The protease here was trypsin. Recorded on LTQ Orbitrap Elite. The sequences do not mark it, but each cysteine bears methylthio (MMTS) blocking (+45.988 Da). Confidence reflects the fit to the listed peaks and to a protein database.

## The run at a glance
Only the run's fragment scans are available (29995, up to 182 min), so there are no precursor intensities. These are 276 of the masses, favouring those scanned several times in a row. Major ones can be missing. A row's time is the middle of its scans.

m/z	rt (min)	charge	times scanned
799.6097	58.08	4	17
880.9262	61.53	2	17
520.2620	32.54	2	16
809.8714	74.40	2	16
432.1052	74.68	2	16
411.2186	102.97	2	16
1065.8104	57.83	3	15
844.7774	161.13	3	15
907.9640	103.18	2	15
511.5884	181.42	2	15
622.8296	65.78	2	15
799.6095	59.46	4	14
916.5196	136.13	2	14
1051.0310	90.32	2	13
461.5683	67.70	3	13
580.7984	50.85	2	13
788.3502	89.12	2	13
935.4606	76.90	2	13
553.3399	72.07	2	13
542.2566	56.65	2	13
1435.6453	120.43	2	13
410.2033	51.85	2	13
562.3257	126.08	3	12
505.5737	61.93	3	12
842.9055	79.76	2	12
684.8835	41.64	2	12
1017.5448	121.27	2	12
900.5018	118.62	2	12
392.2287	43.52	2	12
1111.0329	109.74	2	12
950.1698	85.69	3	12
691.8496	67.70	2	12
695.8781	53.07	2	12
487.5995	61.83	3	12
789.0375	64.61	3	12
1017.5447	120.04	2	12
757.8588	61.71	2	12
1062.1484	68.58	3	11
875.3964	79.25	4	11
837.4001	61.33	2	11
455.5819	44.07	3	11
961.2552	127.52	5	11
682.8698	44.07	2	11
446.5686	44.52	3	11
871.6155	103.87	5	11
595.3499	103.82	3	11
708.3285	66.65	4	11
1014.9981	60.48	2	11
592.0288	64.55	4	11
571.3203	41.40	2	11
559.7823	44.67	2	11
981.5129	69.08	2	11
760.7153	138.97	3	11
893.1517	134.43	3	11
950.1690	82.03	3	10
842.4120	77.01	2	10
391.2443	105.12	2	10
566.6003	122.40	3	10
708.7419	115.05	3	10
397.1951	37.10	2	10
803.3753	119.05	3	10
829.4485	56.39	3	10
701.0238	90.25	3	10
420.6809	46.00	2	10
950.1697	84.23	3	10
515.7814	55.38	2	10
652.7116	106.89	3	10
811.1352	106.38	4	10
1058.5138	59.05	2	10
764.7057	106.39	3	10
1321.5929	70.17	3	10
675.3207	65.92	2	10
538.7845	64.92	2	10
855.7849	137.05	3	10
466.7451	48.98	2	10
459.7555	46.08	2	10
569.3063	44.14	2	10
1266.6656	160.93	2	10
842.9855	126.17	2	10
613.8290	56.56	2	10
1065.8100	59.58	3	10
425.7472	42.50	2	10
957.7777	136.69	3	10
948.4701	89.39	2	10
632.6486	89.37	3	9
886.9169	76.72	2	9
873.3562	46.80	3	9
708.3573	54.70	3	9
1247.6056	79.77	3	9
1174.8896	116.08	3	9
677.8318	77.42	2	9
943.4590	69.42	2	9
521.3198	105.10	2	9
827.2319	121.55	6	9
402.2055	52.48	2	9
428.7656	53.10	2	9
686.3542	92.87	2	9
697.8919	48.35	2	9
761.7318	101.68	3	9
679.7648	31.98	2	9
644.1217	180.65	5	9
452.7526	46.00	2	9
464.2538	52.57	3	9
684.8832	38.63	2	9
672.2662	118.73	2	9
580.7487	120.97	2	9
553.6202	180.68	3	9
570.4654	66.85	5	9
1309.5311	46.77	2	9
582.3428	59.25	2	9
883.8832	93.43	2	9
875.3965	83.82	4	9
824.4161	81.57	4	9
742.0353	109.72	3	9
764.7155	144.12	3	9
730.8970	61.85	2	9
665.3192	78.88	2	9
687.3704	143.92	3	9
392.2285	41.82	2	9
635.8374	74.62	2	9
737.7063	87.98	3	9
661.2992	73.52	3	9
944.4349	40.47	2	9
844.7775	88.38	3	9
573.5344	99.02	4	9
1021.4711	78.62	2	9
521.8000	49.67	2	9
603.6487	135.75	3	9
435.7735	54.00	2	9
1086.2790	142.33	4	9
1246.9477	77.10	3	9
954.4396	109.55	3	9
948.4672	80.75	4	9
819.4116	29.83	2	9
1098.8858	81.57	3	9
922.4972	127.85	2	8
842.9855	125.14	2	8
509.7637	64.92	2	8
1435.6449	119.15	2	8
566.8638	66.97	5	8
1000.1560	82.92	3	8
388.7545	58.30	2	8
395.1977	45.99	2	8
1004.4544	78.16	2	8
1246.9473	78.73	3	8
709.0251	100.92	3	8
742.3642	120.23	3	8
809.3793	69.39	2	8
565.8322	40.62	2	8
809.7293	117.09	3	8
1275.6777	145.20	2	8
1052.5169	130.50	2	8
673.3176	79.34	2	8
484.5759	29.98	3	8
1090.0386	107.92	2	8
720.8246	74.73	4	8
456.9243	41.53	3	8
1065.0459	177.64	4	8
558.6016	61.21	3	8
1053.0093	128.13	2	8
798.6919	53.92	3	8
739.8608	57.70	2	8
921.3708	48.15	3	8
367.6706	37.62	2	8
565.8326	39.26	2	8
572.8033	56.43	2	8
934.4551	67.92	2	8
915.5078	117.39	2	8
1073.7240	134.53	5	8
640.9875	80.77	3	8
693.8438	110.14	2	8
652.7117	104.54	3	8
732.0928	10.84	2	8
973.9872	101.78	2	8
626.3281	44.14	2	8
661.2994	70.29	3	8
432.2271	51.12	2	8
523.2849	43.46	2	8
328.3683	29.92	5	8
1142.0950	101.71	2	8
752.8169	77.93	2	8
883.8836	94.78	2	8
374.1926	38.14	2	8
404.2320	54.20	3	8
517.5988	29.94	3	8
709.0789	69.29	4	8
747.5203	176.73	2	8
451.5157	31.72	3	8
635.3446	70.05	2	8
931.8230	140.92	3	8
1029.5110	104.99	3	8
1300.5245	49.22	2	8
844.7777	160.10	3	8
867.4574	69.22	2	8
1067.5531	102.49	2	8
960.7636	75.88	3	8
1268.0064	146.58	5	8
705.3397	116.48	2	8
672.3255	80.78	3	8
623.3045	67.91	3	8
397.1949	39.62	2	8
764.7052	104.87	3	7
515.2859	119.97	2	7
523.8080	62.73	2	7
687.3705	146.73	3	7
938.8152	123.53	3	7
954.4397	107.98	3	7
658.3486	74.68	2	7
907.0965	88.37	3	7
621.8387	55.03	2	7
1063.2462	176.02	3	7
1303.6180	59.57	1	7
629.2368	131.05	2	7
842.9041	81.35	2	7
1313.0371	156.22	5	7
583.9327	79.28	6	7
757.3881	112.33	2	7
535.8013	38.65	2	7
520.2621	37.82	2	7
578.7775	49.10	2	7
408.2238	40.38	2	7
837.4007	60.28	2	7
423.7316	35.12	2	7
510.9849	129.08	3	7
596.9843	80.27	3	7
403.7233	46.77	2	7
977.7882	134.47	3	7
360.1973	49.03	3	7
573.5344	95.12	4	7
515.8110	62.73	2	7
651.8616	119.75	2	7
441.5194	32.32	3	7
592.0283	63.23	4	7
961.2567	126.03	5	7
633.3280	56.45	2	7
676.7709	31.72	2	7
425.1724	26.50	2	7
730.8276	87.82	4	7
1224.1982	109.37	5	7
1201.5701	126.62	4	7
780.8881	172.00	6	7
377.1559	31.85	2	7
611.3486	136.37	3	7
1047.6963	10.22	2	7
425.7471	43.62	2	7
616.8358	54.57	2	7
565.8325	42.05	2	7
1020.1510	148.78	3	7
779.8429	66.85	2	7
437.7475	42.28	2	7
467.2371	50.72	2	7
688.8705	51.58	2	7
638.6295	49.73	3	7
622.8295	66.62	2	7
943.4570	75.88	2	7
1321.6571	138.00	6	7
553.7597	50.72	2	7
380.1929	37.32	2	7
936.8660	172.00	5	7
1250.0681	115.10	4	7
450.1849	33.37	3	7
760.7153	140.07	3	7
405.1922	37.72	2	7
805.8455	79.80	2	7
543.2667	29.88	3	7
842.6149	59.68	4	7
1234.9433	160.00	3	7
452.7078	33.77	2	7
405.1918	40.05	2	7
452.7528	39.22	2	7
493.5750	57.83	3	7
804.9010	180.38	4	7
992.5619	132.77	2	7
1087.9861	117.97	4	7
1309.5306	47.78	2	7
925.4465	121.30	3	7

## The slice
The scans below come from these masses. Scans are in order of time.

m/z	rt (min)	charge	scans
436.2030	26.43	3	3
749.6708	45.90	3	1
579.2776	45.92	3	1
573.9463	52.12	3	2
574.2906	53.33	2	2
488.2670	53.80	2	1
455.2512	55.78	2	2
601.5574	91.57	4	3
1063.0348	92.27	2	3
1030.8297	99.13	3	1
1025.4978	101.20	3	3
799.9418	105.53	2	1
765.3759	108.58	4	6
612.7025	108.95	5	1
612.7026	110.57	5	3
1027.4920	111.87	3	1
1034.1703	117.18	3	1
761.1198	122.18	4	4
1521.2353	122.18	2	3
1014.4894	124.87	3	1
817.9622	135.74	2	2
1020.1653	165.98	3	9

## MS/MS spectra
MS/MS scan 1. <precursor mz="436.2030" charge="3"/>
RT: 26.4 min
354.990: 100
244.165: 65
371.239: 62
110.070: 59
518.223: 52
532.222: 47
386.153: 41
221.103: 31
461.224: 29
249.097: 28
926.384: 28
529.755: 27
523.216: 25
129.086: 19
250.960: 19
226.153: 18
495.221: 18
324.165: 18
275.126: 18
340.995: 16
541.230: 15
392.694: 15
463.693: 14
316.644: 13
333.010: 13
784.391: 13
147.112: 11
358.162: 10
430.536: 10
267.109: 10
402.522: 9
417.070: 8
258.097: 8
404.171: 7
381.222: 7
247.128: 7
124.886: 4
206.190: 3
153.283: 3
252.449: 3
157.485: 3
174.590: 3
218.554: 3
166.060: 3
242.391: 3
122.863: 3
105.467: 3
Peak identities: [(147.112, "y1 +K"), (244.165, "y2 +P"), (381.222, "y3 +H"), (324.165, "y5^2 +HE"), (784.391, "y6 +H"), (392.694, "y6^2"), (461.224, "y7^2 +H"), (529.755, "y8^2 +H"), (249.097, "b2 +[-17.0265]-QH"), (386.153, "b3 +H"), (523.216, "b4 +H"), (926.384, "b7 +HHE"), (463.693, "b7^2"), (532.222, "b8^2 +H"), (226.153, "y2-H2O"), (247.128, "y4-NH3^2"), (221.103, "a2"), (358.162, "a3"), (495.221, "a4"), (430.536, "precursor-NH3^3"), (267.109, "int HE"), (275.126, "int HH"), (110.070, "immonium H")]
First choice: [-17.0265]-QHHHHHEHPK, confident, 99%

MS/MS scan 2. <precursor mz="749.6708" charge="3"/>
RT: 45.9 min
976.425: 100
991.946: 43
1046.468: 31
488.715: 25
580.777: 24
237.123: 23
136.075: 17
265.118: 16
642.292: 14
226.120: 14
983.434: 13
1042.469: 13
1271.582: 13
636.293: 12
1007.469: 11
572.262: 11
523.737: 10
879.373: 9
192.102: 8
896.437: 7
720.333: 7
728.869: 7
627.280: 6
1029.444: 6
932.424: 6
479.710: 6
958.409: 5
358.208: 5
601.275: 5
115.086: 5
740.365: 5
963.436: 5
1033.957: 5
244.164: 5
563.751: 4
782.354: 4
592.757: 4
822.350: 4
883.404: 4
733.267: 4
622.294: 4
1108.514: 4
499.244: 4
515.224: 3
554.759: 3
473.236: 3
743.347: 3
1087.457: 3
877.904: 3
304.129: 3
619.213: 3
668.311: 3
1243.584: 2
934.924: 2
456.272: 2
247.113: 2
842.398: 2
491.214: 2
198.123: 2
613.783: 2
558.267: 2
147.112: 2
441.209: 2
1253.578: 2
Peak identities: [(147.112, "y1 +K"), (244.164, "y2 +P"), (358.208, "y3 +N"), (473.236, "y4 +D"), (237.123, "y4^2"), (822.350, "y7 +TCV"), (879.373, "y8 +G"), (976.425, "y9 +P"), (488.715, "y9^2"), (601.275, "y11^2 +PQ"), (877.904, "y16^2"), (934.924, "y17^2 +N"), (963.436, "y18^2 +G"), (991.946, "y19^2 +G"), (1042.469, "y20^2 +T"), (265.118, "b2 +YT"), (932.424, "b9"), (1046.468, "b10 +N"), (523.737, "b10^2"), (572.262, "b11^2 +P"), (1271.582, "b12 +Q"), (636.293, "b12^2"), (958.409, "y9-H2O"), (479.710, "y9-H2O^2"), (1087.457, "y10-NH3"), (592.757, "y11-NH3^2"), (983.434, "y19-NH3^2"), (1033.957, "y20-NH3^2"), (304.129, "b3-H2O"), (1029.444, "b10-NH3"), (515.224, "b10-NH3^2"), (563.751, "b11-NH3^2"), (1253.578, "b12-H2O"), (1243.584, "a12"), (198.123, "int PQ-CO"), (226.120, "int PQ"), (136.075, "immonium Y")]
First choice: YTGGNARPDNPQPGTCVDNPK, confident, 99%

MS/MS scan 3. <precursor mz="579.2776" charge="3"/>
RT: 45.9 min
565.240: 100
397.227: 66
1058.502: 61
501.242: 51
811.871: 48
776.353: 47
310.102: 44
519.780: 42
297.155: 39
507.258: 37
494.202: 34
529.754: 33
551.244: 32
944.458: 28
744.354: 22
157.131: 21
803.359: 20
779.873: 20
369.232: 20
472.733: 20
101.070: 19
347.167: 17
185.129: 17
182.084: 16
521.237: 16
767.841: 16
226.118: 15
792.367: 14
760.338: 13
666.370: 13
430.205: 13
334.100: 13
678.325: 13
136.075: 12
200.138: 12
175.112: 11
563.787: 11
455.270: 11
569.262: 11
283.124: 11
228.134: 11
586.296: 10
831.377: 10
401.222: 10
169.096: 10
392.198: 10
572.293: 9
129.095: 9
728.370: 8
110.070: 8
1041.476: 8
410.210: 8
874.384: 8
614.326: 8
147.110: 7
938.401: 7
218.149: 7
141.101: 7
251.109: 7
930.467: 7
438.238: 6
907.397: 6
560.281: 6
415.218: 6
Peak identities: [(347.167, "y3 +GDR"), (494.202, "y4 +M[+15.9949]"), (565.240, "y5 +A"), (283.124, "y5^2"), (678.325, "y6 +I"), (792.367, "y7 +N"), (907.397, "y8 +D"), (776.353, "y13^2"), (811.871, "y14^2 +A"), (185.129, "b2 +LA"), (455.270, "b4 +NR"), (666.370, "b6 +PN"), (415.218, "b7^2 +Y"), (944.458, "b8 +D"), (472.733, "b8^2"), (1058.502, "b9 +N"), (529.754, "b9^2"), (586.296, "b10^2 +I"), (430.205, "y4-CH4SO"), (501.242, "y5-CH4SO"), (614.326, "y6-CH4SO"), (728.370, "y7-CH4SO"), (744.354, "y13-CH4SO^2"), (767.841, "y13-NH3^2"), (779.873, "y14-CH4SO^2"), (803.359, "y14-NH3^2"), (1041.476, "b9-NH3"), (521.237, "b9-NH3^2"), (200.138, "int NI-CO"), (228.134, "int NI"), (136.075, "immonium Y")]
First choice: LANRPNYDNIAM[+15.9949]GDR, confident, 99%

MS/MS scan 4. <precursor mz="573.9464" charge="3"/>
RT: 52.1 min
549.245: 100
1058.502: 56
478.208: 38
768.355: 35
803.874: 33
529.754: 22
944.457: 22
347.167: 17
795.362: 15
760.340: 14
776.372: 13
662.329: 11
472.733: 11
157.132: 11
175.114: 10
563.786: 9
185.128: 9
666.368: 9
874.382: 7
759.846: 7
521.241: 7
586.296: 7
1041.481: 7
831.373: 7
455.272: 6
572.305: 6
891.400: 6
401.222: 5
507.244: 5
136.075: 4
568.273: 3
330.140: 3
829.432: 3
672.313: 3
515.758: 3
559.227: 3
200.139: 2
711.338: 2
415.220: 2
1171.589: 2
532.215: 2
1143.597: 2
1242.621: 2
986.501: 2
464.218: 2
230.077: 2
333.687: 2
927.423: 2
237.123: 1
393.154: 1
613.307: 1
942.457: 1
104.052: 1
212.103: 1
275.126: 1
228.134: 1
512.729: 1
Against scan 3, this peptide measures about 15.99 Da lighter. Shared peaks include that scan's b6, b7^2, b8, b8^2, b9, b9^2, b10^2 and y3. Shifted by that mass, divided by the ion's charge: that scan's y4 to 478.208, y5 to 549.245, y5^2 to 275.126, y6 to 662.329, y7 to 776.372.
Peak identities: [(347.167, "y3 +GDR"), (478.208, "y4 +M"), (549.245, "y5 +A"), (275.126, "y5^2"), (662.329, "y6 +I"), (776.372, "y7 +N"), (891.400, "y8 +D"), (711.338, "y12^2"), (768.355, "y13^2 +N"), (803.874, "y14^2 +A"), (185.128, "b2 +LA"), (455.272, "b4 +NR"), (666.368, "b6 +PN"), (333.687, "b6^2"), (829.432, "b7 +Y"), (415.220, "b7^2"), (944.457, "b8 +D"), (472.733, "b8^2"), (1058.502, "b9 +N"), (529.754, "b9^2"), (1171.589, "b10 +I"), (586.296, "b10^2"), (1242.621, "b11 +A"), (330.140, "y3-NH3"), (532.215, "y5-NH3"), (759.846, "y13-NH3^2"), (795.362, "y14-NH3^2"), (464.218, "b8-NH3^2"), (1041.481, "b9-NH3"), (521.241, "b9-NH3^2"), (613.307, "b11-NH3^2"), (157.132, "a2"), (1143.597, "a10"), (568.273, "precursor-NH3^3"), (200.139, "int NI-CO"), (212.103, "int PN"), (228.134, "int NI"), (230.077, "int DN"), (104.052, "immonium M"), (136.075, "immonium Y")]
First choice: LANRPNYDNIAMGDR, confident, 99%

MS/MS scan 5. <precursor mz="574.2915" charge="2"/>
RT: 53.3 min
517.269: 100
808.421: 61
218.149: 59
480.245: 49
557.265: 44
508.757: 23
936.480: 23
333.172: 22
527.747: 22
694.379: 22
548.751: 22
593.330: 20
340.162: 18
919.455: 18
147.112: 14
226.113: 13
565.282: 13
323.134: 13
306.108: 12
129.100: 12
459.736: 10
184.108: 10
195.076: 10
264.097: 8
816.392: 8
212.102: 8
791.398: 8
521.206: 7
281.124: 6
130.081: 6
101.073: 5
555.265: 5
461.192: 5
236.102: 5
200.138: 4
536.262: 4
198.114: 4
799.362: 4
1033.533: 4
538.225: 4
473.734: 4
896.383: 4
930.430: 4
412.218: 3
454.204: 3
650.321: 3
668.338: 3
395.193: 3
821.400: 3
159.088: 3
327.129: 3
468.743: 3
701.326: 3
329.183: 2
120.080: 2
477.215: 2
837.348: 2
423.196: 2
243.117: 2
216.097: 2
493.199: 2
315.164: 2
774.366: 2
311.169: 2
Peak identities: [(147.112, "y1 +K"), (218.149, "y2 +A"), (333.172, "y3 +D"), (480.245, "y4 +F"), (593.330, "y5 +I"), (694.379, "y6 +T"), (808.421, "y7 +N"), (936.480, "y8 +Q"), (468.743, "y8^2"), (1033.533, "y9 +P"), (517.269, "y9^2"), (212.102, "b2 +NP"), (340.162, "b3 +Q"), (454.204, "b4 +N"), (668.338, "b6 +TI"), (930.430, "b8 +FD"), (200.138, "y2-H2O"), (315.164, "y3-H2O"), (791.398, "y7-NH3"), (919.455, "y8-NH3"), (459.736, "y8-H2O^2"), (508.757, "y9-NH3^2"), (195.076, "b2-NH3"), (323.134, "b3-NH3"), (538.225, "b5-NH3"), (650.321, "b6-H2O"), (184.108, "a2"), (565.282, "precursor-H2O^2"), (216.097, "int NT"), (311.169, "int NTI-H2O"), (329.183, "int NTI"), (120.080, "immonium F")]
First choice: NPQNTIFDAK, confident, 99%

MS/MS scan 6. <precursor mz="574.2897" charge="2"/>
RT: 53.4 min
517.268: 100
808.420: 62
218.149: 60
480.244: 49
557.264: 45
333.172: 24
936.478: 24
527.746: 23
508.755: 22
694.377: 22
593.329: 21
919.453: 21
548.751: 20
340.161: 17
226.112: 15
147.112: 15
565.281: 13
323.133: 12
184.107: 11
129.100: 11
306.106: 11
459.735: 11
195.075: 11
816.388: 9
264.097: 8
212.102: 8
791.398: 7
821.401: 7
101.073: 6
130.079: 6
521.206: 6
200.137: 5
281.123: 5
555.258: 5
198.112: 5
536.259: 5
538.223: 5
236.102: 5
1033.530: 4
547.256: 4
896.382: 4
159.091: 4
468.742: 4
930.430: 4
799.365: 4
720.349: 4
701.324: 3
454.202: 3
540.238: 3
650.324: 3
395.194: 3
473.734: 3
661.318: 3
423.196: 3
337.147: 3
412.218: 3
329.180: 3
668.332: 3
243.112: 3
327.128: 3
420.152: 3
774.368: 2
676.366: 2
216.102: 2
Same precursor as scan 5 and at about the same time. The peaks in common include scan 5's y4, y5, y6, y7, y8, y8^2, y9 and y9^2.
Peak identities: [(147.112, "y1 +K"), (218.149, "y2 +A"), (333.172, "y3 +D"), (480.244, "y4 +F"), (593.329, "y5 +I"), (694.377, "y6 +T"), (808.420, "y7 +N"), (936.478, "y8 +Q"), (468.742, "y8^2"), (1033.530, "y9 +P"), (517.268, "y9^2"), (212.102, "b2 +NP"), (340.161, "b3 +Q"), (454.202, "b4 +N"), (555.258, "b5 +T"), (668.332, "b6 +I"), (930.430, "b8 +FD"), (200.137, "y2-H2O"), (676.366, "y6-H2O"), (791.398, "y7-NH3"), (919.453, "y8-NH3"), (459.735, "y8-H2O^2"), (508.755, "y9-NH3^2"), (195.075, "b2-NH3"), (323.133, "b3-NH3"), (538.223, "b5-NH3"), (650.324, "b6-H2O"), (184.107, "a2"), (565.281, "precursor-H2O^2"), (329.180, "int NTI")]
First choice: NPQNTIFDAK, confident, 99%

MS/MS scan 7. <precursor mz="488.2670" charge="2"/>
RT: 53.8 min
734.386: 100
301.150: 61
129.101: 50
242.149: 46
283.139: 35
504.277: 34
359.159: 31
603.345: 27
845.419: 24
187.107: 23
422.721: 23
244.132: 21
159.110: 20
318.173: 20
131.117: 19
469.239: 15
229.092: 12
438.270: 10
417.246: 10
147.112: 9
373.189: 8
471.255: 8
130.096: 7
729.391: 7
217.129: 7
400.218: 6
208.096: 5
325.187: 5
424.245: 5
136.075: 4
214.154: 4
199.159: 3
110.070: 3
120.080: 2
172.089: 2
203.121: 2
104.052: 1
Peak identities: [(147.112, "y1 +K"), (318.173, "y3 +GN"), (417.246, "y4 +V"), (504.277, "y5 +S"), (603.345, "y6 +V"), (734.386, "y7 +M"), (242.149, "b2 +LQ"), (373.189, "b3 +M"), (129.101, "y1-H2O"), (244.132, "y2-NH3"), (301.150, "y3-NH3"), (400.218, "y4-NH3"), (845.419, "y8-NH3"), (422.721, "y8-H2O^2"), (214.154, "a2"), (187.107, "int VS"), (104.052, "immonium M")]
First choice: LQMVSVGNK, confident, 99%

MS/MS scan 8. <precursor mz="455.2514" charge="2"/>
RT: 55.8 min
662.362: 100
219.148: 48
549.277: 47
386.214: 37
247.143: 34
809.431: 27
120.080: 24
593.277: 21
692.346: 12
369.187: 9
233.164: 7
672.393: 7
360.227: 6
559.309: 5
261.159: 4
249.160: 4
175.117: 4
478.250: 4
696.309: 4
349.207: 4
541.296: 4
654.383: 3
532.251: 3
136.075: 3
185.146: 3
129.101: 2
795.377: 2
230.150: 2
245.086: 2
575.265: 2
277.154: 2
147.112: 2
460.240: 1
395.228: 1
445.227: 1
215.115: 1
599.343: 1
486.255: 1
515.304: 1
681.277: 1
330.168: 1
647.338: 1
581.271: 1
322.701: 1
Peak identities: [(175.117, "y1 +R"), (386.214, "y3 +PN"), (549.277, "y4 +Y"), (662.362, "y5 +L"), (809.431, "y6 +F"), (247.143, "b2 +VF"), (360.227, "b3 +L"), (369.187, "y3-NH3"), (532.251, "y4-NH3"), (219.148, "a2"), (233.164, "int FL-CO"), (249.160, "int LY-CO"), (261.159, "int FL"), (277.154, "int LY"), (120.080, "immonium F"), (136.075, "immonium Y")]
First choice: VFLYPNR as its M+1 isotope, probable, 90%

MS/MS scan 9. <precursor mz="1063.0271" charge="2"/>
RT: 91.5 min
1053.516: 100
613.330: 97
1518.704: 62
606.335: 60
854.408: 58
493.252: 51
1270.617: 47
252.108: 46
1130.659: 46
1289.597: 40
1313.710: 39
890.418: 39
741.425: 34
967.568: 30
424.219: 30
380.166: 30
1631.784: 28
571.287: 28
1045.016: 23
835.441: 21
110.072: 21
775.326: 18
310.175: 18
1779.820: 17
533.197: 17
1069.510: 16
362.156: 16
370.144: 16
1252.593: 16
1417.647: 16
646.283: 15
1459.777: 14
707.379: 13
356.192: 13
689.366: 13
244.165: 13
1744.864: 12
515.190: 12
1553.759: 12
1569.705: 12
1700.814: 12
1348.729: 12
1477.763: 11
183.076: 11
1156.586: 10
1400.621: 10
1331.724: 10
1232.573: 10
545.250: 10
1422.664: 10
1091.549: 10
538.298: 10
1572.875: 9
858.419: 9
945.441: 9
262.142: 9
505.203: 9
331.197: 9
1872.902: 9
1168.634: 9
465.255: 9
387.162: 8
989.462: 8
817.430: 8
Peak identities: [(310.175, "y2 +YK"), (424.219, "y3 +N"), (571.287, "y4 +F"), (854.408, "y6 +PW"), (1069.510, "y8 +TN"), (1232.573, "y9 +Y"), (1289.597, "y10 +G"), (1417.647, "y11 +Q"), (1518.704, "y12 +T"), (1631.784, "y13 +I"), (1744.864, "y14 +L"), (1872.902, "y15 +Q"), (252.108, "b2 +HN"), (380.166, "b3 +Q"), (493.252, "b4 +L"), (606.335, "b5 +I"), (707.379, "b6 +T"), (835.441, "b7 +Q"), (1156.586, "b10 +GYT"), (1270.617, "b11 +N"), (1553.759, "b13 +PW"), (1700.814, "b14 +F"), (989.462, "b16^2 +NY"), (1400.621, "y11-NH3"), (362.156, "b3-H2O"), (689.366, "b6-H2O"), (817.430, "b7-H2O"), (1252.593, "b11-H2O"), (465.255, "a4"), (1053.516, "precursor-H2O^2"), (356.192, "int NQL"), (545.250, "int NPWF"), (110.072, "immonium H")]
First choice: HNQLITQGYTNPWFNYK as its M+1 isotope, probable, 90%

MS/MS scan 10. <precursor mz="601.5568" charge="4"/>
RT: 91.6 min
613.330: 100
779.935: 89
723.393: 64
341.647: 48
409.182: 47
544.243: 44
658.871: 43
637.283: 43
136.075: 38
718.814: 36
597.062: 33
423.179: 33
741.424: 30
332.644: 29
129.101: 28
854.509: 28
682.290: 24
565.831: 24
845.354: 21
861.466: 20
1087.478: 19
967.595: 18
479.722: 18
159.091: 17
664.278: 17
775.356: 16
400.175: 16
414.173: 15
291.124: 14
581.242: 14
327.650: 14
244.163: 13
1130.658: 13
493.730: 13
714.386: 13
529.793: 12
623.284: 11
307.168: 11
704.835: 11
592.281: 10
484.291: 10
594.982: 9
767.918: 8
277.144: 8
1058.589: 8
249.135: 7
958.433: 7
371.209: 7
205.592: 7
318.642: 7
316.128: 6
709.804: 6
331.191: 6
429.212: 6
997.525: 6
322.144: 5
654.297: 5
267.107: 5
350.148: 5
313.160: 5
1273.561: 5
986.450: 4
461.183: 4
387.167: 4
Peak identities: [(244.163, "y2 +PK"), (331.191, "y3 +S"), (613.330, "y6 +PGQ"), (307.168, "y6^2"), (741.424, "y7 +K"), (371.209, "y7^2"), (997.525, "y9 +QQ"), (129.101, "y1-H2O"), (597.062, "precursor-H2O^4"), (136.075, "immonium Y"), (159.091, "immonium W")]
First choice: KASQNVGSDVAWYQQKPGQSPK, unlikely, 35% or anything else, likely, 65%

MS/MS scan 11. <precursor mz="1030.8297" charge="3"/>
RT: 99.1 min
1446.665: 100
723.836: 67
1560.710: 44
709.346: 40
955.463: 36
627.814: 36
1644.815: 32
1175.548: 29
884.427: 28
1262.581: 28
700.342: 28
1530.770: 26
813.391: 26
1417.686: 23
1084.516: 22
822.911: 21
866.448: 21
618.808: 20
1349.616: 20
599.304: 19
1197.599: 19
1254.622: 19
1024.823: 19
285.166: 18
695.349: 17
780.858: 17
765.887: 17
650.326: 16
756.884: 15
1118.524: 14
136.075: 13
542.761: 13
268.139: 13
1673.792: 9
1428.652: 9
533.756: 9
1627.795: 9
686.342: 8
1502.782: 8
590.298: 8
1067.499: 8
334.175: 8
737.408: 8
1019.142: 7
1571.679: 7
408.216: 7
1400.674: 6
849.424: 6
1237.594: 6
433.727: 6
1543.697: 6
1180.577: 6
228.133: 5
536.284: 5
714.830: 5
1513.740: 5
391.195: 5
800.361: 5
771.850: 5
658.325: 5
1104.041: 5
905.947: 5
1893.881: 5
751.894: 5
Peak identities: [(1893.881, "y17"), (285.166, "b2 +QR"), (737.408, "b7"), (866.448, "b8 +E"), (433.727, "b8^2"), (1084.516, "b9 +W[+31.9898]"), (542.761, "b9^2"), (1197.599, "b10 +I"), (599.304, "b10^2"), (1254.622, "b11 +G"), (627.814, "b11^2"), (268.139, "b2-NH3"), (849.424, "b8-NH3"), (1067.499, "b9-NH3"), (533.756, "b9-H2O^2"), (1180.577, "b10-NH3"), (590.298, "b10-H2O^2"), (1237.594, "b11-NH3"), (618.808, "b11-H2O^2"), (1024.823, "precursor-H2O^3"), (136.075, "immonium Y")]
First choice: QRPGQGLEW[+31.9898]IGRIAPGSGSTYYNEM[+15.9949]FK, unlikely, 25% or QRPGQGLEW[+31.9898]IGRIAP[+15.9949]GSGSTYYNEMFK, unlikely, 15% or anything else, possible, 60%
These differ only in where the modification sits.

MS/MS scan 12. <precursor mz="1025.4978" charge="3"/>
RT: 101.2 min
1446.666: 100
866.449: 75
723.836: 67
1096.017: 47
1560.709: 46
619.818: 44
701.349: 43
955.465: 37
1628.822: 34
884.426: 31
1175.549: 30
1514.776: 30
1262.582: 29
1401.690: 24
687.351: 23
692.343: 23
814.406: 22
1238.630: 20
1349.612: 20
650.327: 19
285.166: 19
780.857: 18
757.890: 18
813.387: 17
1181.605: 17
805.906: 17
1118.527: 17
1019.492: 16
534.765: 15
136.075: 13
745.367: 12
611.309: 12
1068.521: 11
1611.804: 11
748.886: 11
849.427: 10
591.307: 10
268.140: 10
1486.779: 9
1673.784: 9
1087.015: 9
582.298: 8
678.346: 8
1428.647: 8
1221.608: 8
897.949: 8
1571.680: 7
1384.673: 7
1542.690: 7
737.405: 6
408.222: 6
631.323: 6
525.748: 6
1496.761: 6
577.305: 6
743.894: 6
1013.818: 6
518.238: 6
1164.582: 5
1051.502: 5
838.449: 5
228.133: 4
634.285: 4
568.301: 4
Peak identities: [(285.166, "b2 +QR"), (737.405, "b7"), (866.449, "b8 +E"), (1068.521, "b9 +W[+15.9949]"), (534.765, "b9^2"), (1181.605, "b10 +I"), (591.307, "b10^2"), (1238.630, "b11 +G"), (619.818, "b11^2"), (838.449, "b15^2"), (1096.017, "y19-H2O^2"), (268.140, "b2-NH3"), (849.427, "b8-NH3"), (1051.502, "b9-NH3"), (1164.582, "b10-NH3"), (582.298, "b10-H2O^2"), (1221.608, "b11-NH3"), (611.309, "b11-NH3^2"), (1019.492, "precursor-H2O^3"), (136.075, "immonium Y")]
First choice: QRPGQGLEW[+15.9949]IGRIAPGSGSTYYNEM[+15.9949]FK, unlikely, 35% or anything else, likely, 65%

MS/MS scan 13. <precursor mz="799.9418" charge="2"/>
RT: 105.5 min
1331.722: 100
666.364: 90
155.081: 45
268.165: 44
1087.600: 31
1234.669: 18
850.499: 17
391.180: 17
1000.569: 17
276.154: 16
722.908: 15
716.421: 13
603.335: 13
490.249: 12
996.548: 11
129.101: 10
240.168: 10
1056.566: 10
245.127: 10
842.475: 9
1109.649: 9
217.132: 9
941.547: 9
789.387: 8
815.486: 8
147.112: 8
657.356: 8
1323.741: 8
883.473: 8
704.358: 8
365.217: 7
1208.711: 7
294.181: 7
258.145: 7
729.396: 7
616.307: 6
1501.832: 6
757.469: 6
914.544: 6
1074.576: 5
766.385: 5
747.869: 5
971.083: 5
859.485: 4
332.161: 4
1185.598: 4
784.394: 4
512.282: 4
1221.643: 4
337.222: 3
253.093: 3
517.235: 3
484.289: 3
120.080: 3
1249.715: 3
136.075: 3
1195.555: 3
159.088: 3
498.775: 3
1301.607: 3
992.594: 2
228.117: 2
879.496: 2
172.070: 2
Peak identities: [(147.112, "y1 +K"), (276.154, "y2 +E"), (391.180, "y3 +D"), (490.249, "y4 +V"), (603.335, "y5 +L"), (716.421, "y6 +L"), (815.486, "y7 +V"), (1000.569, "y9 +GQ"), (1087.600, "y10 +S"), (1234.669, "y11 +F"), (1331.722, "y12 +P"), (666.364, "y12^2"), (722.908, "y13^2 +L"), (1501.832, "y14 +G"), (155.081, "b2 +PG"), (268.165, "b3 +L"), (365.217, "b4 +P"), (512.282, "b5 +F"), (784.394, "b8 +SGQ"), (883.473, "b9 +V"), (996.548, "b10 +L"), (1109.649, "b11 +L"), (1208.711, "b12 +V"), (1323.741, "b13 +D"), (129.101, "y1-H2O"), (258.145, "y2-H2O"), (657.356, "y12-H2O^2"), (766.385, "b8-H2O"), (240.168, "a3"), (337.222, "a4"), (484.289, "a5"), (217.132, "int PF-CO"), (245.127, "int PF"), (332.161, "int PFS"), (616.307, "int PFSGQV"), (120.080, "immonium F")]
First choice: PGLPFSGQVLLVDEK, confident, 99%

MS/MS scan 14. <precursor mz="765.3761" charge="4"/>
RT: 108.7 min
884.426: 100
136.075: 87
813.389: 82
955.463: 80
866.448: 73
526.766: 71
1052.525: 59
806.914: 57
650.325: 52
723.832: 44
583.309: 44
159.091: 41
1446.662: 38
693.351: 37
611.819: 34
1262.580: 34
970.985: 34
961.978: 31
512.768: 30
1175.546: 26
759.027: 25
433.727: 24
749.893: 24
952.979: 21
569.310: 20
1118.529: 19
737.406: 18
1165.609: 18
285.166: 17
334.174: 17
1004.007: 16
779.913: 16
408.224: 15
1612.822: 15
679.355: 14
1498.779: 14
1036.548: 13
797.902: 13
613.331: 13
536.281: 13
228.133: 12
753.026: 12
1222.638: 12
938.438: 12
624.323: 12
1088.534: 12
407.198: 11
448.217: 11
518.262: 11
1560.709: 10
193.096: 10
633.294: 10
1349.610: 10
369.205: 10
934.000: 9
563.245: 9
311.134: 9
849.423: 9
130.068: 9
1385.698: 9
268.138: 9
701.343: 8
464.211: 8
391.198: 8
Peak identities: [(285.166, "b2 +QR"), (624.323, "b6"), (737.406, "b7 +L"), (369.205, "b7^2"), (866.448, "b8 +E"), (433.727, "b8^2"), (1052.525, "b9 +W"), (526.766, "b9^2"), (1165.609, "b10 +I"), (583.309, "b10^2"), (1222.638, "b11 +G"), (611.819, "b11^2"), (938.438, "y17-H2O^2"), (268.138, "b2-NH3"), (849.423, "b8-NH3"), (136.075, "immonium Y"), (159.091, "immonium W")]
First choice: QRPGQGLEWIGRIAPGSGSTYYNEM[+15.9949]FK, probable, 85% or anything else, unlikely, 15%

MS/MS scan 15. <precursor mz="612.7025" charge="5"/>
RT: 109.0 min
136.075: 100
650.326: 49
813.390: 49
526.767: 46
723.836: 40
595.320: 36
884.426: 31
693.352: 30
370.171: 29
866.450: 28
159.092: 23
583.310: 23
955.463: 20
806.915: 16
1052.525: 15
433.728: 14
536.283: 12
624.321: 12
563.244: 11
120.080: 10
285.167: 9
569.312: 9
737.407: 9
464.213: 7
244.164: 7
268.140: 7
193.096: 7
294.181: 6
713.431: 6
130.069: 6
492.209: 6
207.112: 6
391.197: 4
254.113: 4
Peak identities: [(294.181, "y2 +FK"), (285.167, "b2 +QR"), (624.321, "b6"), (737.407, "b7 +L"), (866.450, "b8 +E"), (433.728, "b8^2"), (1052.525, "b9 +W"), (526.767, "b9^2"), (583.310, "b10^2 +I"), (268.140, "b2-NH3"), (120.080, "immonium F"), (136.075, "immonium Y"), (159.092, "immonium W")]
First choice: QRPGQGLEWIGRIAPGSGSTYYNEM[+15.9949]FK as its M+1 isotope, possible, 45% or QRPGQGLEWIGRIAP[+15.9949]GSGSTYYNEMFK as its M+1 isotope, possible, 40%
These differ only in where the modification sits.

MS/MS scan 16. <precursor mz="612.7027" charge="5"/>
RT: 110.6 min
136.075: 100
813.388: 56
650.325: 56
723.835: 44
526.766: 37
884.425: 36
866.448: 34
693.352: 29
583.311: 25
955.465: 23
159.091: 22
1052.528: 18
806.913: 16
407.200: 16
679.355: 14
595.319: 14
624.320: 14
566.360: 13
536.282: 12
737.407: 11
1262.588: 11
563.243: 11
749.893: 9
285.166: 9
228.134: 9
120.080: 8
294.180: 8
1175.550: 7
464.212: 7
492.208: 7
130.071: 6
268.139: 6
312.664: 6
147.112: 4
Peak identities: [(147.112, "y1 +K"), (294.180, "y2 +F"), (285.166, "b2 +QR"), (624.320, "b6"), (312.664, "b6^2"), (737.407, "b7 +L"), (866.448, "b8 +E"), (1052.528, "b9 +W"), (526.766, "b9^2"), (583.311, "b10^2 +I"), (268.139, "b2-NH3"), (120.080, "immonium F"), (136.075, "immonium Y"), (159.091, "immonium W")]
First choice: QRPGQGLEWIGRIAPGSGSTYYNEM[+15.9949]FK as its M+1 isotope, possible, 45% or QRPGQGLEWIGRIAP[+15.9949]GSGSTYYNEMFK as its M+1 isotope, possible, 40%
These differ only in where the modification sits.

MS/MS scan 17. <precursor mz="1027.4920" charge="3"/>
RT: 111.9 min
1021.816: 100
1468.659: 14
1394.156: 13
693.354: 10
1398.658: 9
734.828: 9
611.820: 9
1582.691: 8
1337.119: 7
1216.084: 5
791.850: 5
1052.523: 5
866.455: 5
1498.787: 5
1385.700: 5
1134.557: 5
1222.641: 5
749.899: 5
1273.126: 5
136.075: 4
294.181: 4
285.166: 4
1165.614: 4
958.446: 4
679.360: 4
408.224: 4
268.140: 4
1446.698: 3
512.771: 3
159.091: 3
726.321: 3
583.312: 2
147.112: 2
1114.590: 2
Peak identities: [(147.112, "y1 +K"), (294.181, "y2 +F"), (958.446, "y17^2"), (1398.658, "y25^2"), (285.166, "b2 +QR"), (866.455, "b8"), (1052.523, "b9 +W"), (1165.614, "b10 +I"), (583.312, "b10^2"), (1222.641, "b11 +G"), (611.820, "b11^2"), (1394.156, "b25^2"), (268.140, "b2-NH3"), (1021.816, "precursor-NH3^3"), (136.075, "immonium Y"), (159.091, "immonium W")]
First choice: QRPGQGLEWIGRIAP[+15.9949]GSGSTYYNEMFK and a sodium ion in place of a proton (+21.982 Da), position not fixed by the fragments, unlikely, 25% or QRPGQGLEWIGRIAPGSGSTYYNEM[+15.9949]FK and a sodium ion in place of a proton (+21.982 Da), position not fixed by the fragments, unlikely, 15% or anything else, possible, 60%
These differ only in where the modification sits.

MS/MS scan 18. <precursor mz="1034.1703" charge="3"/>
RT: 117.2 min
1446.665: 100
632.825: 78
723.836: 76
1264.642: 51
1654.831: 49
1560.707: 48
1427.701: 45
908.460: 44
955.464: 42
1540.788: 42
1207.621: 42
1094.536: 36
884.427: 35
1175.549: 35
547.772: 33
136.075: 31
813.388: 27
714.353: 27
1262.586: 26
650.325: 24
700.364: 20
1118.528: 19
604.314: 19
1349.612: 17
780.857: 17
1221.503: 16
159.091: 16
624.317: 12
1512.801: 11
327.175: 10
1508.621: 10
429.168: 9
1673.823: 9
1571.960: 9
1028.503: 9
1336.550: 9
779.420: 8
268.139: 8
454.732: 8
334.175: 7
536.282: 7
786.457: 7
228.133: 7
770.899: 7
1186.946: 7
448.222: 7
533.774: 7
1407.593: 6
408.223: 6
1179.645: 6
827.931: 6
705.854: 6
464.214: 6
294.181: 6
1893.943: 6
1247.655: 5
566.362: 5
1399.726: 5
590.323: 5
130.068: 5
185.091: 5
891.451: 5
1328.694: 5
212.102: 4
Peak identities: [(294.181, "y2 +FK"), (327.175, "b2 +[+42.0106]-QR"), (779.420, "b7"), (908.460, "b8 +E"), (454.732, "b8^2"), (1094.536, "b9 +W"), (547.772, "b9^2"), (1207.621, "b10 +I"), (604.314, "b10^2"), (1264.642, "b11 +G"), (632.825, "b11^2"), (624.317, "b11-NH3^2"), (136.075, "immonium Y"), (159.091, "immonium W")]
First choice: [+42.0106]-QRPGQGLEWIGRIAPGSGSTYYNEM[+15.9949]FK, unlikely, 20% or [+42.0106]-QRPGQGLEWIGRIAP[+15.9949]GSGSTYYNEMFK, unlikely, 20% or anything else, possible, 60%
These differ only in where the modification sits.

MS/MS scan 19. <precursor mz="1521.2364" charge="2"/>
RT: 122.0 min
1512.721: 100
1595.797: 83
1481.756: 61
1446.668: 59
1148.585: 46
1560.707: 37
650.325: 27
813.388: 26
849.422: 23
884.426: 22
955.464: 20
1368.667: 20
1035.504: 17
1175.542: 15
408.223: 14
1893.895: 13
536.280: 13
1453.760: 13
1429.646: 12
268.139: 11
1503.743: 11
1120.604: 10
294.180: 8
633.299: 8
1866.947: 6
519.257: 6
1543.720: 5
Peak identities: [(294.180, "y2 +FK"), (1893.895, "y17"), (268.139, "b2 +Q[-17.0265]R"), (849.422, "b8"), (1035.504, "b9 +W"), (1148.585, "b10 +I"), (1512.721, "precursor-NH3^2")]
First choice: Q[-17.0265]RPGQGLEWIGRIAP[+15.9949]GSGSTYYNEMFK, unlikely, 20% or Q[-17.0265]RPGQGLEWIGRIAPGSGSTYYNEM[+15.9949]FK, unlikely, 10% or QRPGQ[-17.0265]GLEWIGRIAPGSGSTYYNEM[+15.9949]FK, unlikely, 5% or anything else, likely, 65%
These differ only in where the modification sits.

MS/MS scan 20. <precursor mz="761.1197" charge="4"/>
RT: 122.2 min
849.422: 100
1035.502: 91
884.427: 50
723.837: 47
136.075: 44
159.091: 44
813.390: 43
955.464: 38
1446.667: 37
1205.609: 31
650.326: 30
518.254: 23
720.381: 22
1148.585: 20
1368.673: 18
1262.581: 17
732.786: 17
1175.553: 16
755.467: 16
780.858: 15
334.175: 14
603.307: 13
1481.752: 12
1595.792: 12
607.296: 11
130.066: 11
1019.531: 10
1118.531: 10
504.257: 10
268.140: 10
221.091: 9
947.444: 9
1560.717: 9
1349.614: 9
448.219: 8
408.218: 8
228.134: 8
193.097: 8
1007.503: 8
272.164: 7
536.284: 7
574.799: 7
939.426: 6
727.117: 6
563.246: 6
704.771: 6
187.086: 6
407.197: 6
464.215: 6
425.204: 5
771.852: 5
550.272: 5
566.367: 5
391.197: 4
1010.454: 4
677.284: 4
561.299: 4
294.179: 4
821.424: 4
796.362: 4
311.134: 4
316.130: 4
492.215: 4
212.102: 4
Relative to scan 14, the neutral mass is about 17.03 Da lighter. Shifted by that mass: scan 14's b2 to 268.140, b6 to 607.296, b7 to 720.381, b8 to 849.422, b9 to 1035.502.
Peak identities: [(294.179, "y2 +FK"), (947.444, "y17^2"), (268.140, "b2 +[-17.0265]-QR"), (550.272, "b5 +PGQ"), (607.296, "b6 +G"), (720.381, "b7 +L"), (849.422, "b8 +E"), (1035.502, "b9 +W"), (518.254, "b9^2"), (1148.585, "b10 +I"), (574.799, "b10^2"), (1205.609, "b11 +G"), (603.307, "b11^2"), (821.424, "a8"), (1007.503, "a9"), (316.130, "int EW"), (136.075, "immonium Y"), (159.091, "immonium W")]
First choice: [-17.0265]-QRPGQGLEWIGRIAPGSGSTYYNEM[+15.9949]FK, probable, 90%

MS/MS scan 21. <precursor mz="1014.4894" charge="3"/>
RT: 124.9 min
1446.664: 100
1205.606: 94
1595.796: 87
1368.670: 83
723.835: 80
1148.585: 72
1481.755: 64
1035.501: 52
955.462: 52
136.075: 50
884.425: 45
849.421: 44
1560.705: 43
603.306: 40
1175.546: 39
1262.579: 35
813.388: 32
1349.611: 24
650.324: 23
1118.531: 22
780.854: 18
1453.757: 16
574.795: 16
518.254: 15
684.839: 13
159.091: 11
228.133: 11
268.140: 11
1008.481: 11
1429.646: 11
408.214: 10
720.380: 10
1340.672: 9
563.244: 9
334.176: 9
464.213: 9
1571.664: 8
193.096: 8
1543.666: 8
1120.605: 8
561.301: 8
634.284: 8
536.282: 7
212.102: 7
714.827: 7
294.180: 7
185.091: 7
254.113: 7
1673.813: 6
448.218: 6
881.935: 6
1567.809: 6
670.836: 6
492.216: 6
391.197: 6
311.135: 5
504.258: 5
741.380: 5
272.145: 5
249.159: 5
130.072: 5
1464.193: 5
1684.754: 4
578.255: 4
Same neutral mass as scan 20, at another charge, but 3 min later. Recurring here: scan 20's b8, b9, b9^2, b10, b10^2, b11, b11^2 and y2.
Peak identities: [(294.180, "y2 +FK"), (268.140, "b2 +[-17.0265]-QR"), (720.380, "b7"), (849.421, "b8 +E"), (1035.501, "b9 +W"), (518.254, "b9^2"), (1148.585, "b10 +I"), (574.795, "b10^2"), (1205.606, "b11 +G"), (603.306, "b11^2"), (1008.481, "precursor-H2O^3"), (136.075, "immonium Y"), (159.091, "immonium W")]
First choice: [-17.0265]-QRPGQGLEWIGRIAPGSGSTYYNEM[+15.9949]FK, probable, 85% or anything else, unlikely, 15%

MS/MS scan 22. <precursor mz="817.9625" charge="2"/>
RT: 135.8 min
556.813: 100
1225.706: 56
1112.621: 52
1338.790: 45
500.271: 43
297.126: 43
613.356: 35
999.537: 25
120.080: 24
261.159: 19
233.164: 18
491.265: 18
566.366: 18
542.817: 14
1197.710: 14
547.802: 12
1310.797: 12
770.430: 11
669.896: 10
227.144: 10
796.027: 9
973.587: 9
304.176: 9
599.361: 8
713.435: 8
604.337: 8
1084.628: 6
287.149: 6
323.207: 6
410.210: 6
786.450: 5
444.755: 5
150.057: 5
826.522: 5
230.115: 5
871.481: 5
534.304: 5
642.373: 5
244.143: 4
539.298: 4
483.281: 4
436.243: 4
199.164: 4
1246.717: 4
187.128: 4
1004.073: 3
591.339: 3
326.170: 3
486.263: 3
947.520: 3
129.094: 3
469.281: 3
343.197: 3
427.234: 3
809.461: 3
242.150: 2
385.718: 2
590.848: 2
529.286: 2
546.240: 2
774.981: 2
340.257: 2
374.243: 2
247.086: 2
Peak identities: [(150.057, "y1 +M"), (297.126, "y2 +F"), (410.210, "y3 +L"), (304.176, "b2 +FR"), (529.286, "b4 +PQ"), (642.373, "b5 +L"), (770.430, "b6 +Q"), (385.718, "b6^2"), (871.481, "b7 +T"), (436.243, "b7^2"), (999.537, "b8 +Q"), (500.271, "b8^2"), (1112.621, "b9 +L"), (556.813, "b9^2"), (1225.706, "b10 +I"), (613.356, "b10^2"), (1338.790, "b11 +L"), (669.896, "b11^2"), (287.149, "b2-NH3"), (427.234, "b7-H2O^2"), (491.265, "b8-H2O^2"), (547.802, "b9-H2O^2"), (1084.628, "a9"), (1197.710, "a10"), (1310.797, "a11"), (230.115, "int QT"), (233.164, "int LF-CO"), (242.150, "int QL"), (261.159, "int LF"), (340.257, "int LIL"), (343.197, "int LQT"), (374.243, "int ILF"), (120.080, "immonium F")]
First choice: FRPQLQTQLILFM, probable, 90%

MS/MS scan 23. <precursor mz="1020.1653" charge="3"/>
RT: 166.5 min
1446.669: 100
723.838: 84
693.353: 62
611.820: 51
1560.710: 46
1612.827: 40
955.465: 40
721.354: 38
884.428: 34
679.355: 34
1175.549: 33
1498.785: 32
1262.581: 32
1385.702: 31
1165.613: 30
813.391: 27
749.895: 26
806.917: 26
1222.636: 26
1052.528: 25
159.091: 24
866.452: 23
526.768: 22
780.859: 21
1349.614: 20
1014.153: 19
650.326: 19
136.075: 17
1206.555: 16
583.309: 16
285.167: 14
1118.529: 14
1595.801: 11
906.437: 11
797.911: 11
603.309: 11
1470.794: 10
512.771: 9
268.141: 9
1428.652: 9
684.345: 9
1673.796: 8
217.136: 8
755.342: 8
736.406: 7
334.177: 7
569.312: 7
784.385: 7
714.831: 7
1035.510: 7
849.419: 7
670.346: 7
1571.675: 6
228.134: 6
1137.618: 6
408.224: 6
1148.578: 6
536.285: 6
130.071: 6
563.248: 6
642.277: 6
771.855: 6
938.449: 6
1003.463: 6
Same neutral mass as scan 14, in a different charge state, but 58 min later. Recurring here: that scan's b2, b8, b9, b9^2, b10, b10^2, b11 and b11^2.
Peak identities: [(285.167, "b2 +QR"), (866.452, "b8"), (1052.528, "b9 +W"), (526.768, "b9^2"), (1165.613, "b10 +I"), (583.309, "b10^2"), (1222.636, "b11 +G"), (611.820, "b11^2"), (268.141, "b2-NH3"), (849.419, "b8-NH3"), (1035.510, "b9-NH3"), (1148.578, "b10-NH3"), (603.309, "b11-NH3^2"), (1137.618, "a10"), (136.075, "immonium Y"), (159.091, "immonium W")]
First choice: QRPGQGLEWIGRIAPGSGSTYYNEM[+15.9949]FK, possible, 55% or anything else, possible, 45%

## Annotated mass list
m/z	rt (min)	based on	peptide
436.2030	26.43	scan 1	[-17.0265]-QHHHHHEHPK
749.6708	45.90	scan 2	YTGGNARPDNPQPGTCVDNPK
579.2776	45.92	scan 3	LANRPNYDNIAM[+15.9949]GDR
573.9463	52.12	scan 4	LANRPNYDNIAMGDR
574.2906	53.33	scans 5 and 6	NPQNTIFDAK
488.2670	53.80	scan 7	LQMVSVGNK
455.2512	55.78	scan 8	VFLYPNR as its M+1 isotope
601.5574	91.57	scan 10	KASQNVGSDVAWYQQKPGQSPK (only a guess)
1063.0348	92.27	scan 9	HNQLITQGYTNPWFNYK as its M+1 isotope
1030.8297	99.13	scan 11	QRPGQGLEW[+31.9898]IGRIAPGSGSTYYNEM[+15.9949]FK (only a guess)
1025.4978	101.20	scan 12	QRPGQGLEW[+15.9949]IGRIAPGSGSTYYNEM[+15.9949]FK (only a guess)
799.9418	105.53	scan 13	PGLPFSGQVLLVDEK
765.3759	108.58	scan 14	QRPGQGLEWIGRIAPGSGSTYYNEM[+15.9949]FK
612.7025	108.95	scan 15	QRPGQGLEWIGRIAPGSGSTYYNEM[+15.9949]FK as its M+1 isotope (site uncertain)
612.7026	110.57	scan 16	QRPGQGLEWIGRIAPGSGSTYYNEM[+15.9949]FK as its M+1 isotope (site uncertain)
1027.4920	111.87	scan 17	QRPGQGLEWIGRIAP[+15.9949]GSGSTYYNEMFK and a sodium ion in place of a proton (+21.982 Da), position not fixed by the fragments (only a guess)
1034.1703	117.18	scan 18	[+42.0106]-QRPGQGLEWIGRIAPGSGSTYYNEM[+15.9949]FK (only a guess)
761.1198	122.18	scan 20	[-17.0265]-QRPGQGLEWIGRIAPGSGSTYYNEM[+15.9949]FK
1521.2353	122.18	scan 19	Q[-17.0265]RPGQGLEWIGRIAP[+15.9949]GSGSTYYNEMFK (only a guess)
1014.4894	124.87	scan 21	[-17.0265]-QRPGQGLEWIGRIAPGSGSTYYNEM[+15.9949]FK
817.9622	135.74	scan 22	FRPQLQTQLILFM
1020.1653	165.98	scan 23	QRPGQGLEWIGRIAPGSGSTYYNEM[+15.9949]FK (uncertain)